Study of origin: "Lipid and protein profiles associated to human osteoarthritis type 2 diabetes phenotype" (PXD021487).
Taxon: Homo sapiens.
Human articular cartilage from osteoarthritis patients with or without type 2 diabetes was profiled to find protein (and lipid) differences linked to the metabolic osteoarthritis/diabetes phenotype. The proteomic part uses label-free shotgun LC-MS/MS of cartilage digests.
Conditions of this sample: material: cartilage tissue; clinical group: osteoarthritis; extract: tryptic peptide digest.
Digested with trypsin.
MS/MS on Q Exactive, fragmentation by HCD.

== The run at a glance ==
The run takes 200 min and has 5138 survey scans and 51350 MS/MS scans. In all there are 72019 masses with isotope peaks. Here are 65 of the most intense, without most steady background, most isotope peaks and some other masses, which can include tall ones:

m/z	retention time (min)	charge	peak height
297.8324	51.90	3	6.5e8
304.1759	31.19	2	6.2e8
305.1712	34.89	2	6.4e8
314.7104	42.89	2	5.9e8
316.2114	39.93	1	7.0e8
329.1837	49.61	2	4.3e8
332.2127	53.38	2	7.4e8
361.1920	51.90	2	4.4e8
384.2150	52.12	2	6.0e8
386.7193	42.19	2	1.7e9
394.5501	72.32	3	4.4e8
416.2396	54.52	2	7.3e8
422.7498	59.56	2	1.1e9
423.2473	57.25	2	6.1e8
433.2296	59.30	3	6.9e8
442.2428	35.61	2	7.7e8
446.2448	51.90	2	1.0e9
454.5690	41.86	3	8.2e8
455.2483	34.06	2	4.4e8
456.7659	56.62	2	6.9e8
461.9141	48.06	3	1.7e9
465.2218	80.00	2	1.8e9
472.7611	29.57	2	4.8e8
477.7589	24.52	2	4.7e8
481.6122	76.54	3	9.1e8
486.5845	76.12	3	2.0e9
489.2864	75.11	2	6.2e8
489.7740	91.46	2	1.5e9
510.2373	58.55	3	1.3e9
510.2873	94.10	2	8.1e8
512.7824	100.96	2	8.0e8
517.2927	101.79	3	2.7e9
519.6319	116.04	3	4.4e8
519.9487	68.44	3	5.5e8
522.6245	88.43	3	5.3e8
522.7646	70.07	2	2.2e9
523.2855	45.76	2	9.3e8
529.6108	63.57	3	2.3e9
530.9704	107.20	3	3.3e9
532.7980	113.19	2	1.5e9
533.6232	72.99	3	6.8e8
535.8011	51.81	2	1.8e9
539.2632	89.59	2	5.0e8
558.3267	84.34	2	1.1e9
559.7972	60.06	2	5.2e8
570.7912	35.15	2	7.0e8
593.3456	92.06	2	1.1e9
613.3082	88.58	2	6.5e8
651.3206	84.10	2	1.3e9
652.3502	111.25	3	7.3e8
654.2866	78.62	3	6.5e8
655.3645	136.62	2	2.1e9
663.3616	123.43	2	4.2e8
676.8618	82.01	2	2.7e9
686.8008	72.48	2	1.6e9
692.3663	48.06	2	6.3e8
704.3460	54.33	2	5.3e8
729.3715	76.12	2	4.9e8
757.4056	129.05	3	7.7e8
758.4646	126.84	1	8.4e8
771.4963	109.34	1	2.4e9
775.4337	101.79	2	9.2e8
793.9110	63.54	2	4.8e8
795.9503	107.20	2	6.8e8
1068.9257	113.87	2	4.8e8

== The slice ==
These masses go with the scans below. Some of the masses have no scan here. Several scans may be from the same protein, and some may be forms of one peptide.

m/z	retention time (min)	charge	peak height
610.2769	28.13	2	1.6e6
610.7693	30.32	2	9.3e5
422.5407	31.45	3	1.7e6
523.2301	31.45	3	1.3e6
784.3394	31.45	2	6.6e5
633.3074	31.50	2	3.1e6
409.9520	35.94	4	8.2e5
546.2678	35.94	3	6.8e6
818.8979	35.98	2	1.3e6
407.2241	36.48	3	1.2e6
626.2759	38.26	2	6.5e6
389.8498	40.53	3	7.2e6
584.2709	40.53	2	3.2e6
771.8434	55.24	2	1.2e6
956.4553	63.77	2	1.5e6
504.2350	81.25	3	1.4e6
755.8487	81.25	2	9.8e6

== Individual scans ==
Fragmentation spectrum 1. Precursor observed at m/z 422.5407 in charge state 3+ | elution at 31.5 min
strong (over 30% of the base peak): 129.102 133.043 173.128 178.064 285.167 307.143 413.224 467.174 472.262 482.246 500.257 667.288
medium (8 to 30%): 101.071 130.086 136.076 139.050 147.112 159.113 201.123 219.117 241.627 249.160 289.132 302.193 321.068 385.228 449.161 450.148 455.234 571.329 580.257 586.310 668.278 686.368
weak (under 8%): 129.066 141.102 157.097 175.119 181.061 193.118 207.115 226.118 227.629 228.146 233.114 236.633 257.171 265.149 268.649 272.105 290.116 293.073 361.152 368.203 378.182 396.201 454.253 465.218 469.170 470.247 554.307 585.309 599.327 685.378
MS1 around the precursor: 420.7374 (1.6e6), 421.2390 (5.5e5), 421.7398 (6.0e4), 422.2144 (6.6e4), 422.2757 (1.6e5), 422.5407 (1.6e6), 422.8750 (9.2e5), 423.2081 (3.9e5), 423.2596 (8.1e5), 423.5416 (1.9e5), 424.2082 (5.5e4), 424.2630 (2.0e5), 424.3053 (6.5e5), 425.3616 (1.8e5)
Possible identities:
  RAGQSVSLC[Carbamidomethyl]C[Carbamidomethyl]K [0.99]
Protein: Cartilage intermediate layer protein 1 (CILP, O75339)
Fragment ions:
b5	500.257
b5-H2O	482.246
y5	667.288
y3	467.174
y2	307.143
a5	472.262
b4	413.224
y1-H2O	129.102
b3	285.167
int SL-CO	173.128
immonium C(cam)	133.043
y1	147.112
b5-H2O^2	241.627
int C[Carbamidomethyl]C[Carbamidomethyl]	321.068
a6	571.329
y4	580.257
a4	385.228
y1-NH3	130.086
y3-NH3	450.148
int SL	201.123
y2-H2O	289.132
y3-H2O	449.161
immonium Q	101.071
int SLC[Carbamidomethyl]	361.152
a3	257.171
b6	599.327
y2-NH3	290.116
b4^2	207.115
int C[Carbamidomethyl]C[Carbamidomethyl]-CO	293.073
int AG	129.066
b2	228.146
b4-NH3	396.201

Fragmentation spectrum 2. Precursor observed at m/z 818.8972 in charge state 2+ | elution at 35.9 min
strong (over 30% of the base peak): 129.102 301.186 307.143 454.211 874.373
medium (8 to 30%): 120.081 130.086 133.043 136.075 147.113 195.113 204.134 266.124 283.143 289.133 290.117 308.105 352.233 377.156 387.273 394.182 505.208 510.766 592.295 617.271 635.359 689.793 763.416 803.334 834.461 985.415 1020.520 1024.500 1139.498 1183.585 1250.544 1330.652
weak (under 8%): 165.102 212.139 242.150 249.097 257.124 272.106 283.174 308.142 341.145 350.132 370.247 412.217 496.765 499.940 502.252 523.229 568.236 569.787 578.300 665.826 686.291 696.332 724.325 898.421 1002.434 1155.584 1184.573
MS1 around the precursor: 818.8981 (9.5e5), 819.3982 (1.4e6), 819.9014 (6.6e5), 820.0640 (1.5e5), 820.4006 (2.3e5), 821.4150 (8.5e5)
Possible identities:
  KLQQHQAGEYFC[Carbamidomethyl]K [0.99]
Protein: Cartilage intermediate layer protein 1 (CILP, O75339)
Fragment ions:
y2	307.143
y3	454.211
y1-H2O	129.102
y7	874.373
b9^2	510.766
y8-NH3	985.415
y1	147.113
y9	1139.498
b9	1020.520
y6	803.334
y4	617.271
y2-H2O	289.133
immonium F	120.081
int QH	266.124
y1-NH3	130.086
b10^2	592.295
b7	834.461
y2-NH3	290.117
b10	1183.585
int FC[Carbamidomethyl]	308.105
immonium Y	136.075
b6	763.416
b5	635.359
int QQH	394.182
immonium C(cam)	133.043
b3-H2O	352.233
b11	1330.652
y11-NH3^2	689.793
a10	1155.584
b9-NH3^2	502.252
y8	1002.434
b3	370.247
int LQ	242.150
b11^2	665.826
int GEY	350.132
int QQ	257.124

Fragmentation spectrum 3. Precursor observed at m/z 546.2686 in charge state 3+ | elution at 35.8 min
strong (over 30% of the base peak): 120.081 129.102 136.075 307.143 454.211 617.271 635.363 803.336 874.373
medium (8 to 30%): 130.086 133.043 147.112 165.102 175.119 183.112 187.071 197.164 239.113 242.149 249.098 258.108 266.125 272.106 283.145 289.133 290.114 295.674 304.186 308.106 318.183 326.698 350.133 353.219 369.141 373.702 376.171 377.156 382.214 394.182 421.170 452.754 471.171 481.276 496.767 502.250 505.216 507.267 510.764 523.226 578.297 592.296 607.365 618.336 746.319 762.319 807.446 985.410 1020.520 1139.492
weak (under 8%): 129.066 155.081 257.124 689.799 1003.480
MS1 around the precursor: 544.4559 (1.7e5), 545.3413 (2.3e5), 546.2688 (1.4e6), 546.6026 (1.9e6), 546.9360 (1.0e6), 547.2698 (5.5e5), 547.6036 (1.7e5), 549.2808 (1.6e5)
The same neutral mass as scan 2, in a different charge state and at about the same time. Recurring here: that scan's b10^2, y1, y2, y3, y4, y6, y7 and y9.
Possible identities:
  KLQQHQAGEYFC[Carbamidomethyl]K [0.99]
Protein: Cartilage intermediate layer protein 1 (CILP, O75339)
Fragment ions:
y2	307.143
y1-H2O	129.102
b5	635.363
immonium F	120.081
immonium Y	136.075
y3	454.211
y7	874.373
y6	803.336
y4	617.271
immonium C(cam)	133.043
y1	147.112
y1-NH3	130.086
y2-H2O	289.133
y8-NH3	985.410
int QH	266.125
b9^2	510.764
b6^2	382.214
int GEY	350.133
a5	607.365
int FC[Carbamidomethyl]	308.106
int QQH	394.182
int GE	187.071
b5^2	318.183
b5-NH3	618.336
y2-NH3	290.114
int LQ	242.149
b9-NH3^2	502.250
b4-NH3	481.276
b9	1020.520
y5	746.319
b3-NH3	353.219
int YFC[Carbamidomethyl]	471.171
b10^2	592.296
y9	1139.492
int LQQH	507.267
int AGE	258.108
int AGEY	421.170
b6-NH3^2	373.702
int QQ	257.124
int AG	129.066
y11-NH3^2	689.799

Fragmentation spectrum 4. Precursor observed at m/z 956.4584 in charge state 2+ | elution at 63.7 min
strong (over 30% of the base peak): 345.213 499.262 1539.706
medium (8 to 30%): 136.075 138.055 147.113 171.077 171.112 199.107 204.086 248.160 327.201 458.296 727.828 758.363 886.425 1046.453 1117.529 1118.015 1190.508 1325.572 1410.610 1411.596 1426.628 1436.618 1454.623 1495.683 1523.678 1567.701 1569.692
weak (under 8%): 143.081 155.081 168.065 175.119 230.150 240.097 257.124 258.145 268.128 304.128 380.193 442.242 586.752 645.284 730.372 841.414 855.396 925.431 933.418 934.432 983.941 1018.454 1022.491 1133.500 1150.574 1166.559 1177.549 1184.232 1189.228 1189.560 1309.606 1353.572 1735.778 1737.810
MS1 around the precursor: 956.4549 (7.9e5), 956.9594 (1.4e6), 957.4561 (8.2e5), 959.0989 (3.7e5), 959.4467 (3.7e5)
Possible identities:
  TEEREIQC[Carbamidomethyl]SGYTLPTK [0.99]
Protein: Cartilage intermediate layer protein 1 (CILP, O75339)
Fragment ions:
y3	345.213
a13	1539.706
b13	1567.701
b7	886.425
b10	1190.508
y2	248.160
b12	1454.623
y1	147.113
int PT	199.107
immonium Y	136.075
y4	458.296
b12-H2O	1436.618
a12	1426.628
y3-H2O	327.201
int PT-CO	171.112
a11	1325.572
b6	758.363
b8	1046.453
b5	645.284
y2-H2O	230.150
y14^2	841.414
a6	730.372
b11	1353.572
a8	1018.454
b10-H2O^2	586.752

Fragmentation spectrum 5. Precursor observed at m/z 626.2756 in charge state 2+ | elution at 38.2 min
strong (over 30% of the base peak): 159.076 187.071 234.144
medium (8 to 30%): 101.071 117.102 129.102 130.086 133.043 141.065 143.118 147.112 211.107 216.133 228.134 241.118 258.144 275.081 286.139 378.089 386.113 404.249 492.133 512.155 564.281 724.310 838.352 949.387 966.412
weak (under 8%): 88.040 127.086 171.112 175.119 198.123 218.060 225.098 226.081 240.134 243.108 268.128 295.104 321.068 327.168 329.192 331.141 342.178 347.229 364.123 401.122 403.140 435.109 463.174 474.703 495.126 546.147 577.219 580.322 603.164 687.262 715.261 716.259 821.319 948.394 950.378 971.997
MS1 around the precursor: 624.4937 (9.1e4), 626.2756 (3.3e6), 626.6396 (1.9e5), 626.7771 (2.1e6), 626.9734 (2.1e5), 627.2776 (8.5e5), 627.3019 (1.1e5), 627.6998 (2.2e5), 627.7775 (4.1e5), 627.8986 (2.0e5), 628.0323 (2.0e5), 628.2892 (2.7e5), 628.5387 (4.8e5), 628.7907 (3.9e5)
Possible identities:
  DAVQNC[Carbamidomethyl]C[Carbamidomethyl]GISK [0.99]
Protein: Cartilage intermediate layer protein 1 (CILP, O75339)
Fragment ions:
b2	187.071
a2	159.076
y2	234.144
y7	838.352
y1-H2O	129.102
y4	404.249
y1	147.112
immonium Q	101.071
y8-NH3	949.387
int VQ	228.134
y6	724.310
b3	286.139
y5	564.281
int C[Carbamidomethyl]C[Carbamidomethyl]G	378.089
y2-H2O	216.133
y1-NH3	130.086
y8	966.412
a3	258.144
int NC[Carbamidomethyl]	275.081
int NC[Carbamidomethyl]C[Carbamidomethyl]G	492.133
int AV-CO	143.118
immonium C(cam)	133.043
a1	88.040
int QN	243.108
y8-H2O^2	474.703
int C[Carbamidomethyl]G	218.060
b3-H2O	268.128
y7-NH3	821.319
int C[Carbamidomethyl]GI	331.141
int QNC[Carbamidomethyl]	403.140
int AV	171.112
int C[Carbamidomethyl]C[Carbamidomethyl]	321.068
y3	347.229
int VQN	342.178
y8-H2O	948.394
int NC[Carbamidomethyl]C[Carbamidomethyl]	435.109

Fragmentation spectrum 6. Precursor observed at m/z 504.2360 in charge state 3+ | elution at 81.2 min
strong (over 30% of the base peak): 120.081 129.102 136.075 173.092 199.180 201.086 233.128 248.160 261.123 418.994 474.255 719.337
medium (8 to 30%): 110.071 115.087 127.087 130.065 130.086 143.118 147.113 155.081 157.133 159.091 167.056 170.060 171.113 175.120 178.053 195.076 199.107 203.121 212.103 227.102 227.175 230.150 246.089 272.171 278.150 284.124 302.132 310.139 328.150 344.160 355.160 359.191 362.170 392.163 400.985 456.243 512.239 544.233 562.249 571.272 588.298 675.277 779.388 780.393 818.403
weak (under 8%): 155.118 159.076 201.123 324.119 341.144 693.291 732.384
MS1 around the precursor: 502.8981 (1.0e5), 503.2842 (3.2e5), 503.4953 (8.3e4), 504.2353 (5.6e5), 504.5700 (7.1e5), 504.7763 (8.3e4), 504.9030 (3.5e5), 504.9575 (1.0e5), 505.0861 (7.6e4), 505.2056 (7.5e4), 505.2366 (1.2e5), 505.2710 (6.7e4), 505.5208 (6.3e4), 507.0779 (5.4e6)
Possible identities:
  AETPYMVMNPETK [0.99]
Protein: Cartilage intermediate layer protein 1 (CILP, O75339)
Fragment ions:
y4	474.255
immonium Y	136.075
int PY-CO	233.128
y2	248.160
int PY	261.123
a2	173.092
b2	201.086
y1-H2O	129.102
y6	719.337
y5	588.298
y1-NH3	130.086
int ETP	328.150
int PE	227.102
y1	147.113
int TP	199.107
int PYM	392.163
b6-H2O	675.277
int MN	246.089
y7	818.403
y3-H2O	359.191
y2-H2O	230.150
int TPY	362.170
int TP-CO	171.113
y4-H2O	456.243
b5	562.249
y5-NH3	571.272
b3-H2O	284.124
int NP	212.103
int TPY-H2O	344.160
b3	302.132
int ETP-H2O	310.139
b6	693.291
int NPE	341.144

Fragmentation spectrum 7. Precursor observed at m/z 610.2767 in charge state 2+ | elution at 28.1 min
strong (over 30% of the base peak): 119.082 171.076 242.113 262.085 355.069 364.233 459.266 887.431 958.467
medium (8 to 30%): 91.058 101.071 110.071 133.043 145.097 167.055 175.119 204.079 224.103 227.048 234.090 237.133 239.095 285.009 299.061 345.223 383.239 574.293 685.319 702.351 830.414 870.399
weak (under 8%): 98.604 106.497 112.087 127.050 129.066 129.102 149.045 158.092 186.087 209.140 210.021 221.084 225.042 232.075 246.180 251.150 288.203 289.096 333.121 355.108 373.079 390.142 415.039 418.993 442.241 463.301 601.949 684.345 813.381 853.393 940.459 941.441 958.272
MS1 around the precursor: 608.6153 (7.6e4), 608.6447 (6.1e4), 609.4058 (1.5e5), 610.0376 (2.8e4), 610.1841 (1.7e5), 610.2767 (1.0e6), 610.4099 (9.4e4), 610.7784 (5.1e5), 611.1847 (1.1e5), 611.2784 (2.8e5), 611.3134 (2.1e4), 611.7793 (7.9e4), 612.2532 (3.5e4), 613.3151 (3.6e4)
Possible identities:
  TC[Carbamidomethyl]AGQQDNGIR [0.99]
Protein: Cartilage intermediate layer protein 1 (CILP, O75339)
Fragment ions:
y9	958.467
y8	887.431
y4	459.266
b2	262.085
y6	702.351
y1	175.119
a2	234.090
y5	574.293
immonium Q	101.071
int C[Carbamidomethyl]A-CO	204.079
y7	830.414
y3	345.223
y8-NH3	870.399
immonium C(cam)	133.043
y6-NH3	685.319
y4-NH3	442.241
int C[Carbamidomethyl]A	232.075
y9-NH3	941.441
b3	333.121
y7-NH3	813.381
y1-NH3	158.092
int C[Carbamidomethyl]AG	289.096
int AG	129.066
int GQ	186.087
y2	288.203
y6-H2O	684.345
y9-H2O	940.459
b4	390.142
immonium R-NH3	112.087

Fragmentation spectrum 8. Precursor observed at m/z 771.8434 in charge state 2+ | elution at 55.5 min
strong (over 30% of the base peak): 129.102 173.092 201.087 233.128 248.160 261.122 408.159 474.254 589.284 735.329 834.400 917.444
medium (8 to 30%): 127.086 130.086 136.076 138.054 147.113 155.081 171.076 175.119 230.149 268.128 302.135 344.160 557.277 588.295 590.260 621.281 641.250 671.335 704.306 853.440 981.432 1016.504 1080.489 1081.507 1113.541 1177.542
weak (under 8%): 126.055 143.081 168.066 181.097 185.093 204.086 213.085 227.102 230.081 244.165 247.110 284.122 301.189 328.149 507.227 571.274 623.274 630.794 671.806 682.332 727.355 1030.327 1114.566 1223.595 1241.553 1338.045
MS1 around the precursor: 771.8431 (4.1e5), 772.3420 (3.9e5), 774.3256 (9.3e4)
Compared with scan 6, the neutral mass is about 31.99 Da heavier. The peaks in common include scan 6's b2, b3, y1, y2, y4 and y5.
Possible identities:
  AETPYM[Oxidation]VM[Oxidation]NPETK [0.99]
Protein: Cartilage intermediate layer protein 1 (CILP, O75339)
Fragment ions:
b2	201.087
int PY-CO	233.128
y4	474.254
y2	248.160
a2	173.092
int PYM[Oxidation]	408.159
y8-CH4SO	917.444
y10-CH4SO^2	589.284
y7	834.400
int PY	261.122
y6	735.329
y1-H2O	129.102
immonium Y	136.076
y10^2	621.281
y6-CH4SO	671.335
y1	147.113
y8	981.432
y5	588.295
y2-H2O	230.149
y1-NH3	130.086
b3	302.135
y10	1241.553
int M[Oxidation]V	247.110
int ETP	328.149
int PYM[Oxidation]V	507.227
y5-NH3	571.274
y11^2	671.806
b3-H2O	284.122
int PE	227.102

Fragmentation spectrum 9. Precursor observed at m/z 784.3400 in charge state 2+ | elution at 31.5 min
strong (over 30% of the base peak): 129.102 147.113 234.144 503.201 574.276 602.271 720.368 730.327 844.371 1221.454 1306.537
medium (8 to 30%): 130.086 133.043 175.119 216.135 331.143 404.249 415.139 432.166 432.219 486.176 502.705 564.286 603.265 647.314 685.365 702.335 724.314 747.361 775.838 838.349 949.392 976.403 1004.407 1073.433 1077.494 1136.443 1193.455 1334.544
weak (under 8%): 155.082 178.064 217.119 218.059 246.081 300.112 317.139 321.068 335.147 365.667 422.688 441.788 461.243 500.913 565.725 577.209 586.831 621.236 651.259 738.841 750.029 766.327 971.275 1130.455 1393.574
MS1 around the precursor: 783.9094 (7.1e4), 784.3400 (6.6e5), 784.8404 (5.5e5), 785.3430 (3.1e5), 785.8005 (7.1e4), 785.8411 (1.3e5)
Against scan 5, the neutral mass is about 316.13 Da heavier. Recurring here: scan 5's y1, y2, y4, y5, y6 and y7. Moved by the same mass: that scan's b2 to 503.201 (b4 here), b3 to 602.271 (b5 here).
Possible identities:
  C[Carbamidomethyl]RDAVQNC[Carbamidomethyl]C[Carbamidomethyl]GISK [0.99]
Protein: Cartilage intermediate layer protein 1 (CILP, O75339)
Fragment ions:
y2	234.144
b6	730.327
a11	1306.537
b10	1221.454
y1-H2O	129.102
b5	602.271
b7	844.371
a5	574.276
b4	503.201
y1	147.113
a10	1193.455
y4	404.249
b3	432.166
y2-H2O	216.135
b8^2	502.705
y1-NH3	130.086
a8	976.403
b11	1334.544
b8	1004.407
a1	133.043
a6	702.335
y5	564.286
b4-NH3	486.176
y6	724.314
b3-NH3	415.139
int C[Carbamidomethyl]GI	331.143
y8-NH3	949.392
y7	838.349
b2-NH3	300.112
b6^2	365.667
int C[Carbamidomethyl]G	218.059
b7^2	422.688
int C[Carbamidomethyl]C[Carbamidomethyl]	321.068
y2-NH3	217.119
b2	317.139

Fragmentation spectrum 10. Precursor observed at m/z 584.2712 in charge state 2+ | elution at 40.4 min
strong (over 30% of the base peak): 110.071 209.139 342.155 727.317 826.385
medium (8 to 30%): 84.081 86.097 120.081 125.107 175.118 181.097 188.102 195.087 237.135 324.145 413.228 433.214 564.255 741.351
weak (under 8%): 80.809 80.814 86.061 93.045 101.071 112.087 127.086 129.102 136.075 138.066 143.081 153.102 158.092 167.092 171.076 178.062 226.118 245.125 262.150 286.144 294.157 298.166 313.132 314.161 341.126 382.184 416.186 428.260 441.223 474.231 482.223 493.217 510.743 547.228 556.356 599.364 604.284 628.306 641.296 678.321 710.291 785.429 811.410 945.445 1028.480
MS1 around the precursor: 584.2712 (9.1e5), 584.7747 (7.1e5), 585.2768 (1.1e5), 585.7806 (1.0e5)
Possible identities:
  FGHVYMGNSR [0.99]
Protein: Cartilage intermediate layer protein 1 (CILP, O75339)
Fragment ions:
immonium H	110.071
y6	727.317
b3	342.155
y7	826.385
int HV-CO	209.139
int GH	195.087
y5	564.255
y1	175.118
int HV	237.135
y4	433.214
b3-H2O	324.145
immonium F	120.081
a4	413.228
y8^2	482.223
b4	441.223
int GHV	294.157
int GH-CO	167.092
immonium Y	136.075
y1-NH3	158.092
y6-NH3	710.291
immonium R-NH3	112.087
y5-NH3	547.228
y2-NH3	245.125
y2	262.150
a3	314.161
y4-NH3	416.186
b5	604.284

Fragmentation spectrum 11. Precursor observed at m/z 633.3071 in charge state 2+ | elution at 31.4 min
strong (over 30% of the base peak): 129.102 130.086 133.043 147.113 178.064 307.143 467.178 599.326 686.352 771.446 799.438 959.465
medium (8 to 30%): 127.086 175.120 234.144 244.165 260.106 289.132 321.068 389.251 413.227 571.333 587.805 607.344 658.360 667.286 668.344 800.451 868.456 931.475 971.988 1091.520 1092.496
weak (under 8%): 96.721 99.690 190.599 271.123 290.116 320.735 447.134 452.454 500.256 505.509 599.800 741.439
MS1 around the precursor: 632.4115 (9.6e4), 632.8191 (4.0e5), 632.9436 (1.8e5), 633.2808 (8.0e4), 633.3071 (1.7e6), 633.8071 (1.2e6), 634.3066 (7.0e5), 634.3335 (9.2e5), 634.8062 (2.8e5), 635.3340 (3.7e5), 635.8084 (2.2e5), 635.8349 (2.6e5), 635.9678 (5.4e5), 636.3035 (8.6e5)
Same neutral mass as scan 1, in a different charge state and at about the same time. The peaks in common include that scan's b4, b5, b6, y1, y2, y3 and y5.
Possible identities:
  RAGQSVSLC[Carbamidomethyl]C[Carbamidomethyl]K [0.99]
Protein: Cartilage intermediate layer protein 1 (CILP, O75339)
Fragment ions:
y2	307.143
immonium C(cam)	133.043
a8	771.446
b8	799.438
y1-H2O	129.102
b7	686.352
y3	467.178
y1	147.113
b9	959.465
y1-NH3	130.086
b6	599.326
a9	931.475
a6	571.333
y5	667.286
int C[Carbamidomethyl]C[Carbamidomethyl]	321.068
b7-H2O	668.344
y10-NH3	1092.496
b4	413.227
y2-H2O	289.132
a7	658.360
b5	500.256
y2-NH3	290.116

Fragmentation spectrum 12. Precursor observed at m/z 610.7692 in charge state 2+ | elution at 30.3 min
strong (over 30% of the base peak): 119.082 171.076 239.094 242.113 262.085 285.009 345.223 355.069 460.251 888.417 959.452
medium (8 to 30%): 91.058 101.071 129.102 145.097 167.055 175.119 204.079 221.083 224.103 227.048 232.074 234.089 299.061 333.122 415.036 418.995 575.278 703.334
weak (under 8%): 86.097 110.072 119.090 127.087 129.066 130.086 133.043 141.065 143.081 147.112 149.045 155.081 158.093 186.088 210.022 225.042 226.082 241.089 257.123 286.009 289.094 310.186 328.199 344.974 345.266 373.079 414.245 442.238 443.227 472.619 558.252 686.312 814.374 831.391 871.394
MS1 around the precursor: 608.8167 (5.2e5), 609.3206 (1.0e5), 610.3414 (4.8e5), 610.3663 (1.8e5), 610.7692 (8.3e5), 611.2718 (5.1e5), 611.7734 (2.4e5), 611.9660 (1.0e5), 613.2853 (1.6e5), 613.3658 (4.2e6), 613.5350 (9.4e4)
Relative to scan 7, this peptide measures about 0.98 Da heavier. The peaks in common include scan 7's b2, b3, y1 and y3. Shifted by that mass: that scan's y4 to 460.251, y5 to 575.278, y6 to 703.334, y7 to 831.391, y8 to 888.417.
Possible identities:
  TC[Carbamidomethyl]AGQQDN[Deamidated]GIR [0.99]
Protein: Cartilage intermediate layer protein 1 (CILP, O75339)
Fragment ions:
y3	345.223
y4	460.251
b2	262.085
y9	959.452
y8	888.417
y5	575.278
y1	175.119
y6	703.334
a2	234.089
immonium Q	101.071
b3	333.122
y6-NH3	686.312
immonium L/I	86.097
y4-H2O	442.238
y7	831.391
immonium C(cam)	133.043
y3-NH3	328.199
y4-NH3	443.227
int AGQ	257.123
y8-NH3	871.394
y1-NH3	158.093
y5-NH3	558.252
y7-NH3	814.374
int C[Carbamidomethyl]AG	289.094

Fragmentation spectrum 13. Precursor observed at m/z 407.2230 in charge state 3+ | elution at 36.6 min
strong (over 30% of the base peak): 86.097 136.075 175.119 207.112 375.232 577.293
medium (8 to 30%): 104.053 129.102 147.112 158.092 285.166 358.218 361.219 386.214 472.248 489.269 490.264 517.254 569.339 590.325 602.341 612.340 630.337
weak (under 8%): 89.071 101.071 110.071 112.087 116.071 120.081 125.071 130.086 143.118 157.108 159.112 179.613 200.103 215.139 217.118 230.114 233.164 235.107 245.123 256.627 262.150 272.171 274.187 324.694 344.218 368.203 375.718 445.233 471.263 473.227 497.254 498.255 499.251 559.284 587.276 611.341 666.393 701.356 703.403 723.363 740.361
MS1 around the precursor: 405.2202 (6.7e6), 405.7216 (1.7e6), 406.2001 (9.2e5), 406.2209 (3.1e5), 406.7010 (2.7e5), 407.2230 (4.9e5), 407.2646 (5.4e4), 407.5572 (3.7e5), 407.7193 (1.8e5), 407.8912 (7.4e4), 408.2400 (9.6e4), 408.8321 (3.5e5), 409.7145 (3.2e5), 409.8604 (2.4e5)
Possible identities:
  RQTMLTQSVR [0.99]
Protein: Cartilage intermediate layer protein 1 (CILP, O75339)
Fragment ions:
immonium L/I	86.097
y1	175.119
b3	386.214
b4	517.254
y3	361.219
y5	590.325
immonium M	104.053
a5	602.341
y4-NH3	472.248
b5	630.337
y1-NH3	158.092
a3	358.218
b2	285.166
immonium Q	101.071
y6	703.403
immonium R-NH3	112.087
b3-H2O	368.203
y4-H2O	471.263
y1-H2O	157.108
y2	274.187

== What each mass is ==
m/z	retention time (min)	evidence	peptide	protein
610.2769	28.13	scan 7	TC[Carbamidomethyl]AGQQDNGIR	CILP
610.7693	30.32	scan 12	TC[Carbamidomethyl]AGQQDN[Deamidated]GIR	CILP
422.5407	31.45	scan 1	RAGQSVSLC[Carbamidomethyl]C[Carbamidomethyl]K	CILP
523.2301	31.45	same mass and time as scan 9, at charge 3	C[Carbamidomethyl]RDAVQNC[Carbamidomethyl]C[Carbamidomethyl]GISK	CILP
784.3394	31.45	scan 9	C[Carbamidomethyl]RDAVQNC[Carbamidomethyl]C[Carbamidomethyl]GISK	CILP
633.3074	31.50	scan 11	RAGQSVSLC[Carbamidomethyl]C[Carbamidomethyl]K	CILP
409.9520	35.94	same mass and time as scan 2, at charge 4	KLQQHQAGEYFC[Carbamidomethyl]K	CILP
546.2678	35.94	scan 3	KLQQHQAGEYFC[Carbamidomethyl]K	CILP
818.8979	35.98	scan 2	KLQQHQAGEYFC[Carbamidomethyl]K	CILP
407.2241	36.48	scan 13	RQTMLTQSVR	CILP
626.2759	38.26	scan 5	DAVQNC[Carbamidomethyl]C[Carbamidomethyl]GISK	CILP
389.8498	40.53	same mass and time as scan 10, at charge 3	FGHVYMGNSR	CILP
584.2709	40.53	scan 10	FGHVYMGNSR	CILP
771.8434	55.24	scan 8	AETPYM[Oxidation]VM[Oxidation]NPETK	CILP
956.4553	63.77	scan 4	TEEREIQC[Carbamidomethyl]SGYTLPTK	CILP
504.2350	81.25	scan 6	AETPYMVMNPETK	CILP
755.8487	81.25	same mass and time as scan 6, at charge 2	AETPYMVMNPETK	CILP

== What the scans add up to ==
- Scans 1, 2, 3, 4, 5, 6, 7, 8, 9, 10, 11, 12 and 13: 9 peptides of Cartilage intermediate layer protein 1 (CILP, O75339). These scans cover residues 22-31, 306-318, 321-331, 365-377, 436-475 and 507-516 of its 1184 residues.